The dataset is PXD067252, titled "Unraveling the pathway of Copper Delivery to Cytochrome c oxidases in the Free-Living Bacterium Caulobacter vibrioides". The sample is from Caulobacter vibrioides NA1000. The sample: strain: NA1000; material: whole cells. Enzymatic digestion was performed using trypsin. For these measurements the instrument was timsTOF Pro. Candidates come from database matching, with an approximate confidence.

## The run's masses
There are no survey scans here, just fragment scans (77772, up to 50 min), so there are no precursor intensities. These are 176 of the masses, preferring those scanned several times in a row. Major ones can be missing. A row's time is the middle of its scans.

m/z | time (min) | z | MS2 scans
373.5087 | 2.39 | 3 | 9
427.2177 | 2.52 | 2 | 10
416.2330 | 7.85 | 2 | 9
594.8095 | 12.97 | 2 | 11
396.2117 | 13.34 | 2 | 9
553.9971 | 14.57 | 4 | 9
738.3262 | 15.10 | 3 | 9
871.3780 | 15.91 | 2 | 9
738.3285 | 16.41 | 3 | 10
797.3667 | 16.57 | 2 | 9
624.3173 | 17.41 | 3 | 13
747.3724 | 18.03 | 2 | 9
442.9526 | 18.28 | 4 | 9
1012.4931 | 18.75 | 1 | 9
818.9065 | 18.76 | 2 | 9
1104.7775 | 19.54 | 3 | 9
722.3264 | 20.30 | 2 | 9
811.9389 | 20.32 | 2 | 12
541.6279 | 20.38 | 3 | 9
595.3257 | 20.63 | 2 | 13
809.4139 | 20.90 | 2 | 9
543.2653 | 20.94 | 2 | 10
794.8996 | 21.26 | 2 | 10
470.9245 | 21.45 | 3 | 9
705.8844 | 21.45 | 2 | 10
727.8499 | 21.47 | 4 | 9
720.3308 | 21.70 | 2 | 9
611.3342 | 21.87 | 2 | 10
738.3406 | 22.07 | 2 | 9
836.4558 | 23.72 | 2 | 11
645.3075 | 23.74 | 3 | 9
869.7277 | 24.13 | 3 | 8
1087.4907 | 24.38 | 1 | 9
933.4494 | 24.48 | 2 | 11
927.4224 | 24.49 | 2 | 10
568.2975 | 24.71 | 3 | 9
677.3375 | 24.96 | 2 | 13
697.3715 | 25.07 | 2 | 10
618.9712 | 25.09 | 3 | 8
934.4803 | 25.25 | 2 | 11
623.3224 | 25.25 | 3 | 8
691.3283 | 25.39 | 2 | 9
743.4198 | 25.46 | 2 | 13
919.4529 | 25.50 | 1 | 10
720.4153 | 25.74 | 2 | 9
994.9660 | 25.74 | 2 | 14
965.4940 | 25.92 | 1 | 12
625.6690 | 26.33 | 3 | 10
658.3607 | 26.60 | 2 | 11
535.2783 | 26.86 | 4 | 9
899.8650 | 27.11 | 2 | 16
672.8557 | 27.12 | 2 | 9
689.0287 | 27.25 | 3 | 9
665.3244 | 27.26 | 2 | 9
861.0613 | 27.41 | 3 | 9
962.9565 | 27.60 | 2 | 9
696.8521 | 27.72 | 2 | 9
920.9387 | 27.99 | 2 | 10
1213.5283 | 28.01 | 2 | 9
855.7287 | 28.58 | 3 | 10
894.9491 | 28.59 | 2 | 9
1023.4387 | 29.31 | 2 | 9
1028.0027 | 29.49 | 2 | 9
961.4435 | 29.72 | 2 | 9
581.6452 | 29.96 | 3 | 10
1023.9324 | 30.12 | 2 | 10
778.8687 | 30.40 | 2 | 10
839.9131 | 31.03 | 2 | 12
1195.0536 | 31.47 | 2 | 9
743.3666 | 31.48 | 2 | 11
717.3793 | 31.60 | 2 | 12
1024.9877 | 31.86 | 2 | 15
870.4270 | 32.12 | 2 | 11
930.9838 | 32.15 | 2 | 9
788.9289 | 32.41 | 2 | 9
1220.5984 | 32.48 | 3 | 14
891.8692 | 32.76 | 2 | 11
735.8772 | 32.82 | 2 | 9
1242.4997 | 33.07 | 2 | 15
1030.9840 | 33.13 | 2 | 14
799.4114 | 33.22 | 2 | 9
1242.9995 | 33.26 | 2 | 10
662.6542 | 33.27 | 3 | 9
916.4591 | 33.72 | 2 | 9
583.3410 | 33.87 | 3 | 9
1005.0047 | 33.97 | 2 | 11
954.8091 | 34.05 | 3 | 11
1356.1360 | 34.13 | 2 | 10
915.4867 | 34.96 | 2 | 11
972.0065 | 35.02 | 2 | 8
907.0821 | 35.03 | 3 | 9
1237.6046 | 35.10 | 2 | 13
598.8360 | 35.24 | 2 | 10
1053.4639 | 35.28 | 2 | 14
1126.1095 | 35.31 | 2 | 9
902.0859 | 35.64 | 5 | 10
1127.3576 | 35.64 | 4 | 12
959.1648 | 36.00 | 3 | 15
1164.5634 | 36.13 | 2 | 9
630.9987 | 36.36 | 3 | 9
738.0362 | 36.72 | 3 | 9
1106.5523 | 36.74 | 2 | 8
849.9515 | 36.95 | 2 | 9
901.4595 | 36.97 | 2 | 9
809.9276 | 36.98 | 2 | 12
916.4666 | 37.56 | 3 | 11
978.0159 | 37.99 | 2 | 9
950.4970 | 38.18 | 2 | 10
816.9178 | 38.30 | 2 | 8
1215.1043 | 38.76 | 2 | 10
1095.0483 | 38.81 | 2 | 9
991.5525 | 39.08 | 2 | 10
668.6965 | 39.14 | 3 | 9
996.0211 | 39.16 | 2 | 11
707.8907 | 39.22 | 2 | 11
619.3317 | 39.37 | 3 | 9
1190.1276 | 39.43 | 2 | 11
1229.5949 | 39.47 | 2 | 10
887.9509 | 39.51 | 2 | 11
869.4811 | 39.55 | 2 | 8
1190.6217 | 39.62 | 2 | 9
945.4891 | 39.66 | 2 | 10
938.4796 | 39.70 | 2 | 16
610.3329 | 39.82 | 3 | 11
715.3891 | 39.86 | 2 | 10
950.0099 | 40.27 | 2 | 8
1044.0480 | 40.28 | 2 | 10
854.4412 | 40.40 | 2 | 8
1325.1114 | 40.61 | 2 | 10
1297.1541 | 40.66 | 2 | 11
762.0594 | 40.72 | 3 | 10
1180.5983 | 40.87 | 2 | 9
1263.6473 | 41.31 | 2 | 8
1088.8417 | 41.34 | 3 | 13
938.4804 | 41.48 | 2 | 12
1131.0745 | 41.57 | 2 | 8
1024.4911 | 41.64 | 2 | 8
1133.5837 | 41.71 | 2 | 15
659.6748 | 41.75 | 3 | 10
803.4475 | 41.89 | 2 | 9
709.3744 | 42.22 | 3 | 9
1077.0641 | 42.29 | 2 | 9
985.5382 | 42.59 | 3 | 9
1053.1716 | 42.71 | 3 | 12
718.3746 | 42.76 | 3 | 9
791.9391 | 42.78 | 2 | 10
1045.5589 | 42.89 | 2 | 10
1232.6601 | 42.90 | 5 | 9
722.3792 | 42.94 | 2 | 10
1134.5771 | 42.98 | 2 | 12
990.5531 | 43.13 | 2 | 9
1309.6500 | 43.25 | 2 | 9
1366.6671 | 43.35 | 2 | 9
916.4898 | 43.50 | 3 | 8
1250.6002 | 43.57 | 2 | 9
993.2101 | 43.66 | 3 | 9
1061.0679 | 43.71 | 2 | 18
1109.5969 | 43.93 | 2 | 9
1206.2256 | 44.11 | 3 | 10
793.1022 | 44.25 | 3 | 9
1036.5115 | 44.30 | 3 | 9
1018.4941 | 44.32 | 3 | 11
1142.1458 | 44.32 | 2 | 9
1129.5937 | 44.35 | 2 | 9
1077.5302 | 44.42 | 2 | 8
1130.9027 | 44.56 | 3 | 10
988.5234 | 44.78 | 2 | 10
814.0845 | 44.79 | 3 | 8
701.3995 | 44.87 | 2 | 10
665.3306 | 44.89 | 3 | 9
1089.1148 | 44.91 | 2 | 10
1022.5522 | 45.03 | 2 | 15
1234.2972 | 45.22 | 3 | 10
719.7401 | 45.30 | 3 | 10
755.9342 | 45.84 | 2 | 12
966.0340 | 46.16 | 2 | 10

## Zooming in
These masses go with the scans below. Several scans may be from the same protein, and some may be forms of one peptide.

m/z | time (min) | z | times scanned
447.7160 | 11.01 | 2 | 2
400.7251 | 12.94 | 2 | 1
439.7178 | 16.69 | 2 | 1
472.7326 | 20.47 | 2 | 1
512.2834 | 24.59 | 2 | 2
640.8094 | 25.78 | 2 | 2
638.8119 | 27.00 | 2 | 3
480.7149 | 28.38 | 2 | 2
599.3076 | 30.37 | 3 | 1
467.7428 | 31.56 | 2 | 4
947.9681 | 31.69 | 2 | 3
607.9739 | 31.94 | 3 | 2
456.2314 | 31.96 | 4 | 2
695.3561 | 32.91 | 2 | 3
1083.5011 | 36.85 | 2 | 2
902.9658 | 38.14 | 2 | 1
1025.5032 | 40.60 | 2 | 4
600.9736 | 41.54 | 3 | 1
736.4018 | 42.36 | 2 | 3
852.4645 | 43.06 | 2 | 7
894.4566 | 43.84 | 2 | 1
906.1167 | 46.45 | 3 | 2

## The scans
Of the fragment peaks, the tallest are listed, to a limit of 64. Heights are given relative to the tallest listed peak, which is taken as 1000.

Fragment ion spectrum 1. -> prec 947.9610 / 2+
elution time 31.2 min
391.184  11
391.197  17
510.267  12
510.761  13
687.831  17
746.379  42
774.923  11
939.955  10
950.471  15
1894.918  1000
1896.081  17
Candidates:
1. FAADVTAAETERLESER, 60%
2. something unlisted, 40%
From: Methyl-accepting chemotaxis protein (CCNA_01727, A0A0H3C7A0), if the peptide is right
Fragment matches:
391.20 → y3
510.27 → y8²⁺
687.83 → y12-NH3²⁺
1894.92 → prec

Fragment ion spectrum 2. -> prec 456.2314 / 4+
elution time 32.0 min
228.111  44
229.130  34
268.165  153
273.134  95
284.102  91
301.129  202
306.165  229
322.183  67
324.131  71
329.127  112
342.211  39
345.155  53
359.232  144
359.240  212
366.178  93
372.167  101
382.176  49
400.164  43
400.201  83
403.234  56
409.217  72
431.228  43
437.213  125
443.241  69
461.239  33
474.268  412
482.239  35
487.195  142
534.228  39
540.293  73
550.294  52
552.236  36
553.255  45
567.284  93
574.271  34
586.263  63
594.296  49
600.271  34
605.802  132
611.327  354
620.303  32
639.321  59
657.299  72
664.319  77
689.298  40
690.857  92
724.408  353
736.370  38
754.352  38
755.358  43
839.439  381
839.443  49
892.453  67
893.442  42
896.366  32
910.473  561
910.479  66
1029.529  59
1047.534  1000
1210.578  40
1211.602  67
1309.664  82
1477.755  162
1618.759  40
Candidates:
1. IAC(cam)PAVYHADLHDLAR, 99%
From: Ornithine carbamoyltransferase (argF, Q9A653)
Fragment matches:
229.13 → y2-NH3
268.17 → int PAV
273.13 → int YH-CO
301.13 → int YH
306.17 → y5²⁺
324.13 → int HAD
329.13 → int AC(cam)P
342.21 → y3-NH3
345.16 → b3
359.24 → y3
366.18 → int DLH
372.17 → int YHA
400.16 → int AC(cam)PA
431.23 → int PAVY
437.21 → int HADL
474.27 → y4
487.20 → int YHAD
605.80 → y10²⁺
611.33 → y5
639.32 → int PAVYHA
690.86 → y12²⁺
724.41 → y6
839.44 → y7
892.45 → y8-H2O
893.44 → y8-NH3
910.47 → y8
1029.53 → y9-H2O
1047.53 → y9
1211.60 → b11
1309.66 → y11
1477.76 → y13

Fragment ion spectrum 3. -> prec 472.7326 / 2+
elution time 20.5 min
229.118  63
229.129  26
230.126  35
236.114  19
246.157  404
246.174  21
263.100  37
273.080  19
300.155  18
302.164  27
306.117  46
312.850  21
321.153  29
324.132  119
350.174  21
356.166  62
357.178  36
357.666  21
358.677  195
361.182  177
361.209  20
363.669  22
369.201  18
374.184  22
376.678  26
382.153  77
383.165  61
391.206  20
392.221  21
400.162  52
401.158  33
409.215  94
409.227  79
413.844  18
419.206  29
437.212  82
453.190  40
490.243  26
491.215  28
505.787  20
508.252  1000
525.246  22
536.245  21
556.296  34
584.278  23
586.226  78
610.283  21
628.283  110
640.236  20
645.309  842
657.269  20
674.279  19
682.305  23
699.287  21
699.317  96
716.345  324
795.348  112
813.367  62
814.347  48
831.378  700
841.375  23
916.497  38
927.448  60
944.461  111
Candidates:
1. IDAHFDAR, 99%
From: Methyl-accepting chemotaxis protein (CCNA_01727, A0A0H3C7A0)
Fragment matches:
229.12 → b2
229.13 → y2-NH3
246.16 → y2
263.10 → int FD
300.16 → b3
324.13 → int DAH
358.68 → y6²⁺
361.18 → y3
400.16 → int HFD
409.22 → a4
419.21 → b4-H2O
437.21 → b4
490.24 → y4-H2O
508.25 → y4
584.28 → b5
628.28 → y5-NH3
645.31 → y5
699.32 → b6
716.35 → y6
813.37 → y7-H2O
814.35 → y7-NH3
831.38 → y7
944.46 → prec

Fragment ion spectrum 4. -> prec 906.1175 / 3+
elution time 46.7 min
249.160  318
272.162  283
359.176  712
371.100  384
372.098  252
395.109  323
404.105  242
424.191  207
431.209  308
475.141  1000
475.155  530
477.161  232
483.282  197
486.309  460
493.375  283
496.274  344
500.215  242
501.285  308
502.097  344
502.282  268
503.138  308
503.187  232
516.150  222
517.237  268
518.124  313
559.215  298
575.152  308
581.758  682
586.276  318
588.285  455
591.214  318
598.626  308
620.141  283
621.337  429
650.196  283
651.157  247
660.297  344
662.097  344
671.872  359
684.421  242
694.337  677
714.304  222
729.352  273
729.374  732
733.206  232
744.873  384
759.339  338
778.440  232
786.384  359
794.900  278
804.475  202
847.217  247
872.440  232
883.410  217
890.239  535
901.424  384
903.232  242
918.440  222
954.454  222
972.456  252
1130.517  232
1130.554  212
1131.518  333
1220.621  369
Candidates: no confident match

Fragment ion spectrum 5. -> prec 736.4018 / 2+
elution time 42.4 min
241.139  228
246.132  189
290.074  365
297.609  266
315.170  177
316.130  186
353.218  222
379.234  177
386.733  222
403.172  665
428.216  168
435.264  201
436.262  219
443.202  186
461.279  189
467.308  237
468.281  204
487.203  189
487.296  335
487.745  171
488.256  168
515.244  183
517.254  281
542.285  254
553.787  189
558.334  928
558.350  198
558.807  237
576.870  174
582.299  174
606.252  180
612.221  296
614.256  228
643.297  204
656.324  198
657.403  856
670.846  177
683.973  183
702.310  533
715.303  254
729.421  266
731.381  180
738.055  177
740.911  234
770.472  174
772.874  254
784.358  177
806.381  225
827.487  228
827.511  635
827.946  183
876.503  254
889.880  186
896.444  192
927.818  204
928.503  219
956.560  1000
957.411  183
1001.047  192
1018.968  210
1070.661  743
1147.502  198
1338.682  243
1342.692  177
Candidates:
1. IC(cam)ELEGIVAAIQR, 99%
From: Methyl-accepting chemotaxis protein (CCNA_01727, A0A0H3C7A0)
Fragment matches:
246.13 → a2
403.17 → b3
487.30 → y4
558.33 → y5
657.40 → y6
670.85 → y12-H2O²⁺
702.31 → b6
827.51 → y8
896.44 → b8-H2O
956.56 → y9

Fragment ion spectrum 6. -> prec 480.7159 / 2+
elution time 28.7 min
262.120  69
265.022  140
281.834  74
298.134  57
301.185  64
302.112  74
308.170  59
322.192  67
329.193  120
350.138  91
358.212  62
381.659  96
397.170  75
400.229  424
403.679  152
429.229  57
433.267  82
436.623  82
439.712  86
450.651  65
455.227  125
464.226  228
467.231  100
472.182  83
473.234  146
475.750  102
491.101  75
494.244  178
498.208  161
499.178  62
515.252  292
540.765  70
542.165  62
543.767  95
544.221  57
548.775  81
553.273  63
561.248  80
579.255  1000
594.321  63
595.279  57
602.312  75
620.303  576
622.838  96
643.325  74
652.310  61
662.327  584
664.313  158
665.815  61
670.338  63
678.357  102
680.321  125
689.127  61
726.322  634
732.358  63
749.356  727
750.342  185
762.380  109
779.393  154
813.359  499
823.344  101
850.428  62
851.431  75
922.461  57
Candidates:
1. FSFDAAM(ox)R, 99%
From: Ornithine carbamoyltransferase (argF, Q9A653)
Fragment matches:
329.19 → y3-CH4SO
400.23 → y4-CH4SO
464.23 → y4
561.25 → y5-H2O
579.26 → y5
662.33 → y6-CH4SO
726.32 → y6
749.36 → y7-CH4SO
813.36 → y7

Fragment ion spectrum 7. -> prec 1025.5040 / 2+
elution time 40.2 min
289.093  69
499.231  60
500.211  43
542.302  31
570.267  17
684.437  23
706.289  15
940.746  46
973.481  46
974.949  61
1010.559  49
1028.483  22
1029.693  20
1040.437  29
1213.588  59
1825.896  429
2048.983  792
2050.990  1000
Candidates:
1. SHPC(cam)QIMADILTIEEHR, 60%
2. something unlisted, 40%
From: Ornithine carbamoyltransferase (argF, Q9A653), if the peptide is right
Fragment matches:
499.23 → int PC(cam)QI
570.27 → y4
706.29 → b6-NH3
973.48 → y16-NH3²⁺
1010.56 → y8
1040.44 → b9
1825.90 → y15

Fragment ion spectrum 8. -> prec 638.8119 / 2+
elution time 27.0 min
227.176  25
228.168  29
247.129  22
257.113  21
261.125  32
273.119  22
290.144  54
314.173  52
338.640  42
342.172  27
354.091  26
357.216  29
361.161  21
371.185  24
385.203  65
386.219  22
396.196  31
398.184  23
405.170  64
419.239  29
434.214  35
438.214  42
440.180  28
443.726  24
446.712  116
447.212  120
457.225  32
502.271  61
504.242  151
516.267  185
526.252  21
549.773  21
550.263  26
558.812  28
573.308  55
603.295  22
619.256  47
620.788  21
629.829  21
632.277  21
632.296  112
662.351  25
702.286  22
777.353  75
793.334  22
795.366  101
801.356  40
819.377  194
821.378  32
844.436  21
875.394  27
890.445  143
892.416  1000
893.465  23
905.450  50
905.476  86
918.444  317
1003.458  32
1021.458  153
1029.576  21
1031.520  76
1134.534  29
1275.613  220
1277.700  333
Candidates:
1. AALEPYQVDDR, 99%
From: Ornithine carbamoyltransferase (argF, Q9A653)
Fragment matches:
228.17 → a3
261.13 → int PY
273.12 → y2-NH3
290.14 → y2
314.17 → int ALE
385.20 → b4
398.18 → y6²⁺
405.17 → y3
446.71 → y7²⁺
447.21 → y7²⁺ iso1
504.24 → y4
603.30 → y10²⁺
632.30 → y5
777.35 → y6-H2O
795.37 → y6
875.39 → y7-NH3
892.42 → y7
1003.46 → y8-H2O
1021.46 → y8
1134.53 → y9

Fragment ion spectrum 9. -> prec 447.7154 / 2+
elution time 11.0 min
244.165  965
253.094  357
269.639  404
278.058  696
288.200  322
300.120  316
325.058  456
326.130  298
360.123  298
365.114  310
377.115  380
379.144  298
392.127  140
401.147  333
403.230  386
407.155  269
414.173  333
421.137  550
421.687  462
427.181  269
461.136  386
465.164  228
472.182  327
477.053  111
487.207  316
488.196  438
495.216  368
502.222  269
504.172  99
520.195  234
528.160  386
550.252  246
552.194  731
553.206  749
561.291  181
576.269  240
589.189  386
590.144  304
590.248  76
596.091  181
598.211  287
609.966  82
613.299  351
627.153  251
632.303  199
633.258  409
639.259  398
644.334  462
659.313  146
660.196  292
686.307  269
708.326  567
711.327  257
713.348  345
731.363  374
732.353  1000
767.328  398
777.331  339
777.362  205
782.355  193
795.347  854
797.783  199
Candidates:
1. VSM(ox)TTDPK, 99%
From: Ornithine carbamoyltransferase (argF, Q9A653)
Fragment matches:
244.17 → y2
561.29 → y5
633.26 → b6-H2O
708.33 → y6
777.33 → y7-H2O
795.35 → y7

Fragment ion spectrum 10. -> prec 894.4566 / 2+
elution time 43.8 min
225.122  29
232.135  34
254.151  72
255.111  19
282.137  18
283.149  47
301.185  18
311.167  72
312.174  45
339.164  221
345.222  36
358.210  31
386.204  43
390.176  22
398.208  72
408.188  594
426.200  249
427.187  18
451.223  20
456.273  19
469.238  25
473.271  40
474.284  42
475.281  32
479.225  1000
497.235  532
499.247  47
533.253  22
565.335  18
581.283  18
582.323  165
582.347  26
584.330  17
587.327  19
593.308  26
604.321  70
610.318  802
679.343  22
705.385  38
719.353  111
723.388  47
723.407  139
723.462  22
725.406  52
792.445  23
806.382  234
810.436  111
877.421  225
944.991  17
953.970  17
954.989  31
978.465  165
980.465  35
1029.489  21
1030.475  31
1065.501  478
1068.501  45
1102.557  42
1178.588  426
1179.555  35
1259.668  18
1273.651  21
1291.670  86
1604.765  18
Candidates:
1. (pyro)-QLGGSAIISTASDMQLGR, 99%
From: Ornithine carbamoyltransferase (argF, Q9A653)
Fragment matches:
225.12 → b2
254.15 → a3
339.16 → b4
345.22 → y3
408.19 → b5-H2O
426.20 → b5
469.24 → a6
479.23 → b6-H2O
497.24 → b6
533.25 → y10²⁺
581.28 → y11-NH3²⁺
582.32 → a7
604.32 → y5
610.32 → b7
705.39 → b8-H2O
719.35 → y6
723.41 → b8
806.38 → y7
810.44 → b9
877.42 → y8
978.47 → y9
1065.50 → y10
1178.59 → y11
1273.65 → y12-H2O
1291.67 → y12

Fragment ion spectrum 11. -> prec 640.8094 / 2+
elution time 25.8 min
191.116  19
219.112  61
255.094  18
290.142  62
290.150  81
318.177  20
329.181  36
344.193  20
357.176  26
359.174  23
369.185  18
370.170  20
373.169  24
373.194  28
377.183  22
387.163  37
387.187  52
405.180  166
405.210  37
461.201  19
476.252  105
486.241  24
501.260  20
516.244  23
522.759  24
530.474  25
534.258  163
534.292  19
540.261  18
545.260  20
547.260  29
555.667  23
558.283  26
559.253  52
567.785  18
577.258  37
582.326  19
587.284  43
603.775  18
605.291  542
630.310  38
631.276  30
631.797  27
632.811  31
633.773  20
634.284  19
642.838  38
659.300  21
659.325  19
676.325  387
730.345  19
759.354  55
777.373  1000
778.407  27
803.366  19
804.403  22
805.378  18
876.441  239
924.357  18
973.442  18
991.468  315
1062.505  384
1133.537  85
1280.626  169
Candidates:
1. FAADVTAAETER, 99%
From: Methyl-accepting chemotaxis protein (CCNA_01727, A0A0H3C7A0)
Fragment matches:
191.12 → a2
219.11 → b2
290.15 → b3
357.18 → int AADV
373.17 → int TAAE
377.18 → a4
387.16 → b4-H2O
387.19 → int ADVT
405.18 → b4
405.21 → y3
486.24 → b5-H2O
516.24 → y4-H2O
522.76 → y10-H2O²⁺
534.26 → y4
587.28 → b6-H2O
605.29 → b6
631.80 → prec-H2O²⁺
659.30 → y6-NH3
676.33 → b7
759.35 → y7-H2O
777.37 → y7
876.44 → y8
991.47 → y9
1062.51 → y10
1133.54 → y11

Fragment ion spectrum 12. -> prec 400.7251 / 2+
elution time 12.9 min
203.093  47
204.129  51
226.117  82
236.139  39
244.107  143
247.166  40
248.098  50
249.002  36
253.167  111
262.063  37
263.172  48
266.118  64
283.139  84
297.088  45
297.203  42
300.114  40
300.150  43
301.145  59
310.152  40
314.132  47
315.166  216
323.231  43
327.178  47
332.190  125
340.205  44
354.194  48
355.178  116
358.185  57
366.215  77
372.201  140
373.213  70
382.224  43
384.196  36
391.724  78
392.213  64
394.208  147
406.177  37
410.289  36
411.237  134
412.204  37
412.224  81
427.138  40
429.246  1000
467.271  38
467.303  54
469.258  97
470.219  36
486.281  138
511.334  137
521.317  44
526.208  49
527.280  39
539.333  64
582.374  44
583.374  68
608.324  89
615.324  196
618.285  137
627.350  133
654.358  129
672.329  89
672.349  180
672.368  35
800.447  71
Candidates:
1. KGWPQGK, 95%
From: Ornithine carbamoyltransferase (argF, Q9A653)
Fragment matches:
226.12 → int PQ
244.11 → int GW
283.14 → int PQG
315.17 → y3-NH3
332.19 → y3
354.19 → b3-H2O
355.18 → b3-NH3
372.20 → b3
391.72 → prec-H2O²⁺
392.21 → prec-NH3²⁺
411.24 → y4-H2O
412.22 → y4-NH3
429.25 → y4
469.26 → b4
615.32 → y5
672.35 → y6

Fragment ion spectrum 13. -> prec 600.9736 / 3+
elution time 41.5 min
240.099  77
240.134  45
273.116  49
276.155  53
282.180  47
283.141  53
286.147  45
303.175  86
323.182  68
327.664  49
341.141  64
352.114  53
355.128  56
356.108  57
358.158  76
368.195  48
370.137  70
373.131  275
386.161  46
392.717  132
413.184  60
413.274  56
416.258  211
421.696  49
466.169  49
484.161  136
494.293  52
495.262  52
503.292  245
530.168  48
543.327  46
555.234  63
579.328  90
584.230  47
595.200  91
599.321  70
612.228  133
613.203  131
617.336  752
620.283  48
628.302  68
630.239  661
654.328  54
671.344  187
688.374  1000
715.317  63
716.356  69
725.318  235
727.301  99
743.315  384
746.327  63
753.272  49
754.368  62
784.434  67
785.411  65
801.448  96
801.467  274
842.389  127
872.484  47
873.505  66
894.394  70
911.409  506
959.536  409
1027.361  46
Candidates:
1. QEQDEIVSALANSLQR, 99%
From: Methyl-accepting chemotaxis protein (CCNA_01727, A0A0H3C7A0)
Fragment matches:
240.10 → b2-H2O
273.12 → int ANS
286.15 → y2-NH3
303.18 → y2
358.16 → int DEI
373.13 → int EQD
386.16 → b3
392.72 → y7-NH3²⁺
416.26 → y3
484.16 → b4-NH3
503.29 → y4
599.32 → y5-H2O
612.23 → b5-H2O
613.20 → b5-NH3
617.34 → y5
630.24 → b5
671.34 → y6-NH3
688.37 → y6
715.32 → a6
725.32 → b6-H2O
743.32 → b6
784.43 → y7-NH3
801.45 → y7
842.39 → b7
872.48 → y8
911.41 → b8-H2O
959.54 → y9

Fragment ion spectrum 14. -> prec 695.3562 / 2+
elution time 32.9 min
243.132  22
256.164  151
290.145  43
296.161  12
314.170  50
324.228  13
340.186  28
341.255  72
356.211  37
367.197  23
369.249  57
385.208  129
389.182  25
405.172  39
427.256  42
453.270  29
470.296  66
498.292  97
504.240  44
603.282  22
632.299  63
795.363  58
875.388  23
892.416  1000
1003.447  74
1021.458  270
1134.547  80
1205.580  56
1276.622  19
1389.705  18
Relative to scan 8, the neutral mass is about 113.09 Da heavier. Shared peaks include scan 8's y2, y3, y4, y5, y6, y7, y8 and y9. Moved by the same mass: that scan's b4 to 498.29 (b5 here).
Candidates:
1. LAALEPYQVDDR, 99%
From: Ornithine carbamoyltransferase (argF, Q9A653)
Fragment matches:
243.13 → int LE
256.16 → b3
290.15 → y2
296.16 → int ALE-H2O
314.17 → int ALE
340.19 → int LEP
341.26 → a4
369.25 → b4
385.21 → int AALE
389.18 → y6-H2O²⁺
405.17 → y3
470.30 → a5
498.29 → b5
504.24 → y4
632.30 → y5
795.36 → y6
875.39 → y7-NH3
892.42 → y7
1003.45 → y8-H2O
1021.46 → y8
1134.55 → y9
1205.58 → y10
1276.62 → y11
1389.71 → prec

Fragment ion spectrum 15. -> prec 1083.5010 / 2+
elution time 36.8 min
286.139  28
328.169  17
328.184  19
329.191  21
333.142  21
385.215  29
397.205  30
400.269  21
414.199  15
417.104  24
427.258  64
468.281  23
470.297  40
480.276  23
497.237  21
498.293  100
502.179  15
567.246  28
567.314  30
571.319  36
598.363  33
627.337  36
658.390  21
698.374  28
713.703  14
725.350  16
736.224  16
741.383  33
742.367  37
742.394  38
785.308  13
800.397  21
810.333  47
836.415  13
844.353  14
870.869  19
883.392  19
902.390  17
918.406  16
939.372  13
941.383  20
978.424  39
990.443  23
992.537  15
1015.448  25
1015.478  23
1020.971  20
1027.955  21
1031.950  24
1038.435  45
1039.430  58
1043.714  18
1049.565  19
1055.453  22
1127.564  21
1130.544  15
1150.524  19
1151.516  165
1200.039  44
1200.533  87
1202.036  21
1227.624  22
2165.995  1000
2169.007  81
Candidates: not identified

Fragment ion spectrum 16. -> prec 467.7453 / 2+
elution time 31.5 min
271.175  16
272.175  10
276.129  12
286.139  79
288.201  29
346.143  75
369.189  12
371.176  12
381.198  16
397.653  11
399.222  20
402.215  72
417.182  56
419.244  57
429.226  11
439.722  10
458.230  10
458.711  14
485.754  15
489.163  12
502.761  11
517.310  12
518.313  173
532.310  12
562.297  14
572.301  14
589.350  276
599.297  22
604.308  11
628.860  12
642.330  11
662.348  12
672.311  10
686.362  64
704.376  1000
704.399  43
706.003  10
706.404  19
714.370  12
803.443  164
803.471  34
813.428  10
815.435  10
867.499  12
Candidates:
1. MVDAVMIR, 99%
From: Ornithine carbamoyltransferase (argF, Q9A653)
Fragment matches:
271.18 → y2-NH3
286.14 → int VDA
288.20 → y2
346.14 → b3
402.22 → y3-NH3
417.18 → b4
419.24 → y3
518.31 → y4
589.35 → y5
686.36 → y6-H2O
704.38 → y6
803.44 → y7

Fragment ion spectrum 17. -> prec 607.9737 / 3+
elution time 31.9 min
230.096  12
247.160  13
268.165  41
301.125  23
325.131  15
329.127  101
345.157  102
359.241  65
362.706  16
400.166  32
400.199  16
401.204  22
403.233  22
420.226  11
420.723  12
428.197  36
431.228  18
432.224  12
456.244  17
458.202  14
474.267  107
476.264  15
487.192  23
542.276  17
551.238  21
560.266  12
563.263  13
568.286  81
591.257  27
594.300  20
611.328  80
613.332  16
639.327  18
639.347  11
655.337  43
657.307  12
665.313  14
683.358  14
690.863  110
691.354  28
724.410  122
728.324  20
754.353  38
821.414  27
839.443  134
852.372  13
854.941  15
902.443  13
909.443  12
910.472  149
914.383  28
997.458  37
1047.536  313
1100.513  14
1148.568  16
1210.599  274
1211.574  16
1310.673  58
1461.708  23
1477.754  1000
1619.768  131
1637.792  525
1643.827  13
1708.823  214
Same neutral mass as scan 2, at another charge and at about the same time. The peaks in common include scan 2's y4, y5, y6, y7, y8, y9, y12²⁺ and y13.
Candidates:
1. IAC(cam)PAVYHADLHDLAR, 99%
From: Ornithine carbamoyltransferase (argF, Q9A653)
Fragment matches:
268.17 → int PAV
329.13 → int AC(cam)P
345.16 → b3
359.24 → y3
362.71 → y6²⁺
400.17 → int AC(cam)PA
400.20 → int VYH
420.23 → y7²⁺
428.20 → int C(cam)PAV
431.23 → int PAVY
474.27 → y4
487.19 → int YHAD
568.29 → int PAVYH
594.30 → b6-H2O
611.33 → y5
639.33 → int PAVYHA
655.34 → y11²⁺
690.86 → y12²⁺
724.41 → y6
821.41 → y7-H2O
839.44 → y7
910.47 → y8
1047.54 → y9
1210.60 → y10
1211.57 → b11
1477.75 → y13
1619.77 → y14-H2O
1637.79 → y14
1708.82 → y15

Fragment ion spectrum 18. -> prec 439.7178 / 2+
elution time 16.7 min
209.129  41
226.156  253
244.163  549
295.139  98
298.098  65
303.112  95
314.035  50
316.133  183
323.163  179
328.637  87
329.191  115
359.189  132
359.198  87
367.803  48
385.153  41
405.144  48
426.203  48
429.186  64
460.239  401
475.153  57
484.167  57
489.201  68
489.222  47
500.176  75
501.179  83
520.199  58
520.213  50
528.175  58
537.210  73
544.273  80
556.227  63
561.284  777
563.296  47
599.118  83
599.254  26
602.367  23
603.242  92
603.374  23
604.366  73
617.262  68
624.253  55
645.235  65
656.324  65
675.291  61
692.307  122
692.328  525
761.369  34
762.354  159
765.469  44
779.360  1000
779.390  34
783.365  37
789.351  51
Relative to scan 9, the neutral mass is about 16.00 Da lighter. The peaks in common include scan 9's y2 and y5. Shifted by that mass: that scan's y6 to 692.33, y7 to 779.36.
Candidates:
1. VSMTTDPK, 99%
From: Ornithine carbamoyltransferase (argF, Q9A653)
Fragment matches:
244.16 → y2
359.19 → y3
460.24 → y4
561.28 → y5
617.26 → b6-H2O
675.29 → y6-NH3
692.33 → y6
779.36 → y7

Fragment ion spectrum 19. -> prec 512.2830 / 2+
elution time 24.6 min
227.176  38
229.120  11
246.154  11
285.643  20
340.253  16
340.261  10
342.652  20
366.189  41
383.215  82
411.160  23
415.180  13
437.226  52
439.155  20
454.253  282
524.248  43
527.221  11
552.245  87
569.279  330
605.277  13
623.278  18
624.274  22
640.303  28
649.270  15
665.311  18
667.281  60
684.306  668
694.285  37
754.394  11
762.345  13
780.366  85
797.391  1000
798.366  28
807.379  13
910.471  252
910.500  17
Candidates:
1. LLLDDAHAR, 99%
From: Ornithine carbamoyltransferase (argF, Q9A653)
Fragment matches:
227.18 → b2
229.12 → int LD
246.15 → y2
340.26 → b3
342.65 → y6²⁺
366.19 → y3-NH3
383.22 → y3
415.18 → int LDDA
437.23 → y4-NH3
439.16 → int DDAH
454.25 → y4
569.28 → y5
667.28 → y6-NH3
684.31 → y6
780.37 → y7-NH3
797.39 → y7
910.47 → y8

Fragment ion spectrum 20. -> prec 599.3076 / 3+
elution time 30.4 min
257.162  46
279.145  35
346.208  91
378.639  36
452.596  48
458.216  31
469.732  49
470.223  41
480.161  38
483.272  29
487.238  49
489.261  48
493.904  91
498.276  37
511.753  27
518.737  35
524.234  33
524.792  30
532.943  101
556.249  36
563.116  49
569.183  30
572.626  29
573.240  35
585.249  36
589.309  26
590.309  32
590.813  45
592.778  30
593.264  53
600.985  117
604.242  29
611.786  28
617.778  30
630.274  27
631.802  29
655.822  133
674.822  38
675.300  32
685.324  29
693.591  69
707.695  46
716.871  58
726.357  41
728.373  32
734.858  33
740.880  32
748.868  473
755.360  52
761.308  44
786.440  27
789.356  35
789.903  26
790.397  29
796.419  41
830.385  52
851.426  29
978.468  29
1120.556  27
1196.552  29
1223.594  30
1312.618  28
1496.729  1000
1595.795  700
Candidates:
1. SLVWDEAENRIHAQK, 90%
From: Ornithine carbamoyltransferase (argF, Q9A653)
Fragment matches:
257.16 → y2-H2O
346.21 → y3
483.27 → y4
489.26 → y8-H2O²⁺
498.28 → y8²⁺
524.79 → y9-H2O²⁺
589.31 → y10-H2O²⁺
655.82 → y11²⁺
748.87 → y12²⁺
1496.73 → y12
1595.80 → y13

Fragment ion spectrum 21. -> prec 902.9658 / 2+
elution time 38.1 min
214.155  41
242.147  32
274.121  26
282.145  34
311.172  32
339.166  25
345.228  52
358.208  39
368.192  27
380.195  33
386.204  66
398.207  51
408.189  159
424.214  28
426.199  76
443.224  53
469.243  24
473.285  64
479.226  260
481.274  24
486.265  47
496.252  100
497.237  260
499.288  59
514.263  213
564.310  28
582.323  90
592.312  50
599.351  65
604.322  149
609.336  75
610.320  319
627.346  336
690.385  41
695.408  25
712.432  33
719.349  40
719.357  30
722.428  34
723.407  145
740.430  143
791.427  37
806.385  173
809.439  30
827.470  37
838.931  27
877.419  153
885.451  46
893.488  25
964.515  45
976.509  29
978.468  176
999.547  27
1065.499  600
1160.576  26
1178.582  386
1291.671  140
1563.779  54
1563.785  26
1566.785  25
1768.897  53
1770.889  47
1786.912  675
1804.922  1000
Relative to scan 10, this peptide measures about 17.02 Da heavier. The peaks in common include scan 10's y5, y6, y7, y8, y9, y10, y11 and y12. Shifted by that mass: that scan's b2 to 242.15, b5 to 443.22, b6 to 514.26, b7 to 627.35, b8 to 740.43.
Candidates:
1. QLGGSAIISTASDMQLGR, 99%
From: Ornithine carbamoyltransferase (argF, Q9A653)
Fragment matches:
214.16 → a2
242.15 → b2
282.15 → b3-NH3
339.17 → b4-NH3
345.23 → y3
426.20 → b5-NH3
443.22 → b5
473.29 → y4
486.27 → a6
496.25 → b6-H2O
497.24 → b6-NH3
514.26 → b6
599.35 → a7
604.32 → y5
609.34 → b7-H2O
610.32 → b7-NH3
627.35 → b7
712.43 → a8
719.35 → y6
722.43 → b8-H2O
723.41 → b8-NH3
740.43 → b8
806.39 → y7
827.47 → b9
838.93 → y17²⁺
877.42 → y8
978.47 → y9
999.55 → b11
1065.50 → y10
1160.58 → y11-H2O
1178.58 → y11
1291.67 → y12
1563.78 → y16
1804.92 → prec

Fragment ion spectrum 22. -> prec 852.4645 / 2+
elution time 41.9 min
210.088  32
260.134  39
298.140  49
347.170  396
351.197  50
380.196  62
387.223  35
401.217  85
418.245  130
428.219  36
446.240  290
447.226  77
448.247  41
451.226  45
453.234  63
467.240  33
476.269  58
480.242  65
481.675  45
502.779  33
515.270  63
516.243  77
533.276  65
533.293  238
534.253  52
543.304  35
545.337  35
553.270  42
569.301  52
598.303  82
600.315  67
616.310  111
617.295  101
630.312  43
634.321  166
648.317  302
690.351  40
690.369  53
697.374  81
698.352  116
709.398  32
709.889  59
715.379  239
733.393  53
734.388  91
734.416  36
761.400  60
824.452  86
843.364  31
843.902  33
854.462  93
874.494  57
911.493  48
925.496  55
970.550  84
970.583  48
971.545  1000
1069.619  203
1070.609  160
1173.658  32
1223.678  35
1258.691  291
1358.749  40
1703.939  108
Candidates:
1. FAQVSTVPIIN(deam)GLTDK, 99%
From: Ornithine carbamoyltransferase (argF, Q9A653)
Fragment matches:
347.17 → b3
387.22 → int VSTV
418.25 → a4
446.24 → b4
476.27 → y4
515.27 → b5-H2O
516.24 → b5-NH3
533.28 → b5
533.29 → y5
616.31 → b6-H2O
617.30 → b6-NH3
630.31 → y6-H2O
634.32 → b6
648.32 → y6
715.38 → b7-H2O
733.39 → b7
734.42 → y14-H2O²⁺
761.40 → y7
874.49 → y8
925.50 → b9-H2O
971.55 → y9
1070.61 → y10
1258.69 → y12

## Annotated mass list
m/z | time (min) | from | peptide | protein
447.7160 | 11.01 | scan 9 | VSM(ox)TTDPK | argF
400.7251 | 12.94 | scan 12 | KGWPQGK | argF
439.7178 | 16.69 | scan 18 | VSMTTDPK | argF
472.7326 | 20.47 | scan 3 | IDAHFDAR | Methyl-accepting chemotaxis protein (A0A0H3C7A0)
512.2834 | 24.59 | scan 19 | LLLDDAHAR | argF
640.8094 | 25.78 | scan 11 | FAADVTAAETER | Methyl-accepting chemotaxis protein (A0A0H3C7A0)
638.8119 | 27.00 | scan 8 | AALEPYQVDDR | argF
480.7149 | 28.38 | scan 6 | FSFDAAM(ox)R | argF
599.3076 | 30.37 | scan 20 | SLVWDEAENRIHAQK | argF
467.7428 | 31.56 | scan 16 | MVDAVMIR | argF
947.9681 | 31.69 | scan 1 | FAADVTAAETERLESER (uncertain) | Methyl-accepting chemotaxis protein (A0A0H3C7A0), if the peptide is right
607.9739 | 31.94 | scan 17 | IAC(cam)PAVYHADLHDLAR | argF
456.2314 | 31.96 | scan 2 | IAC(cam)PAVYHADLHDLAR | argF
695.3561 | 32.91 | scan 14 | LAALEPYQVDDR | argF
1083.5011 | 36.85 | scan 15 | no label | -
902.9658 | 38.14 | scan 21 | QLGGSAIISTASDMQLGR | argF
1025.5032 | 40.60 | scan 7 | SHPC(cam)QIMADILTIEEHR (uncertain) | argF, if the peptide is right
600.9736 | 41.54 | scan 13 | QEQDEIVSALANSLQR | Methyl-accepting chemotaxis protein (A0A0H3C7A0)
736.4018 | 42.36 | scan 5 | IC(cam)ELEGIVAAIQR | Methyl-accepting chemotaxis protein (A0A0H3C7A0)
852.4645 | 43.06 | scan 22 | FAQVSTVPIIN(deam)GLTDK | argF
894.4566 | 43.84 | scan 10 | (pyro)-QLGGSAIISTASDMQLGR | argF
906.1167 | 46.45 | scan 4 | no label | -

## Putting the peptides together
- Scans 2, 6, 8, 9, 10, 12, 14, 16, 17, 18, 19, 20, 21 and 22: 11 peptides of Ornithine carbamoyltransferase (argF, Q9A653). These scans cover residues 20-28, 33-39, 64-89, 103-110, 120-135, 186-201, 209-216, 242-253 and 286-300 of its 311 residues. Scan 7 may belong here too.
- Scans 3, 5, 11 and 13: 4 peptides of Methyl-accepting chemotaxis protein (CCNA_01727, A0A0H3C7A0). These scans cover residues 17-29, 128-139, 151-166 and 176-183 of its 501 residues. Scan 1 may belong here too.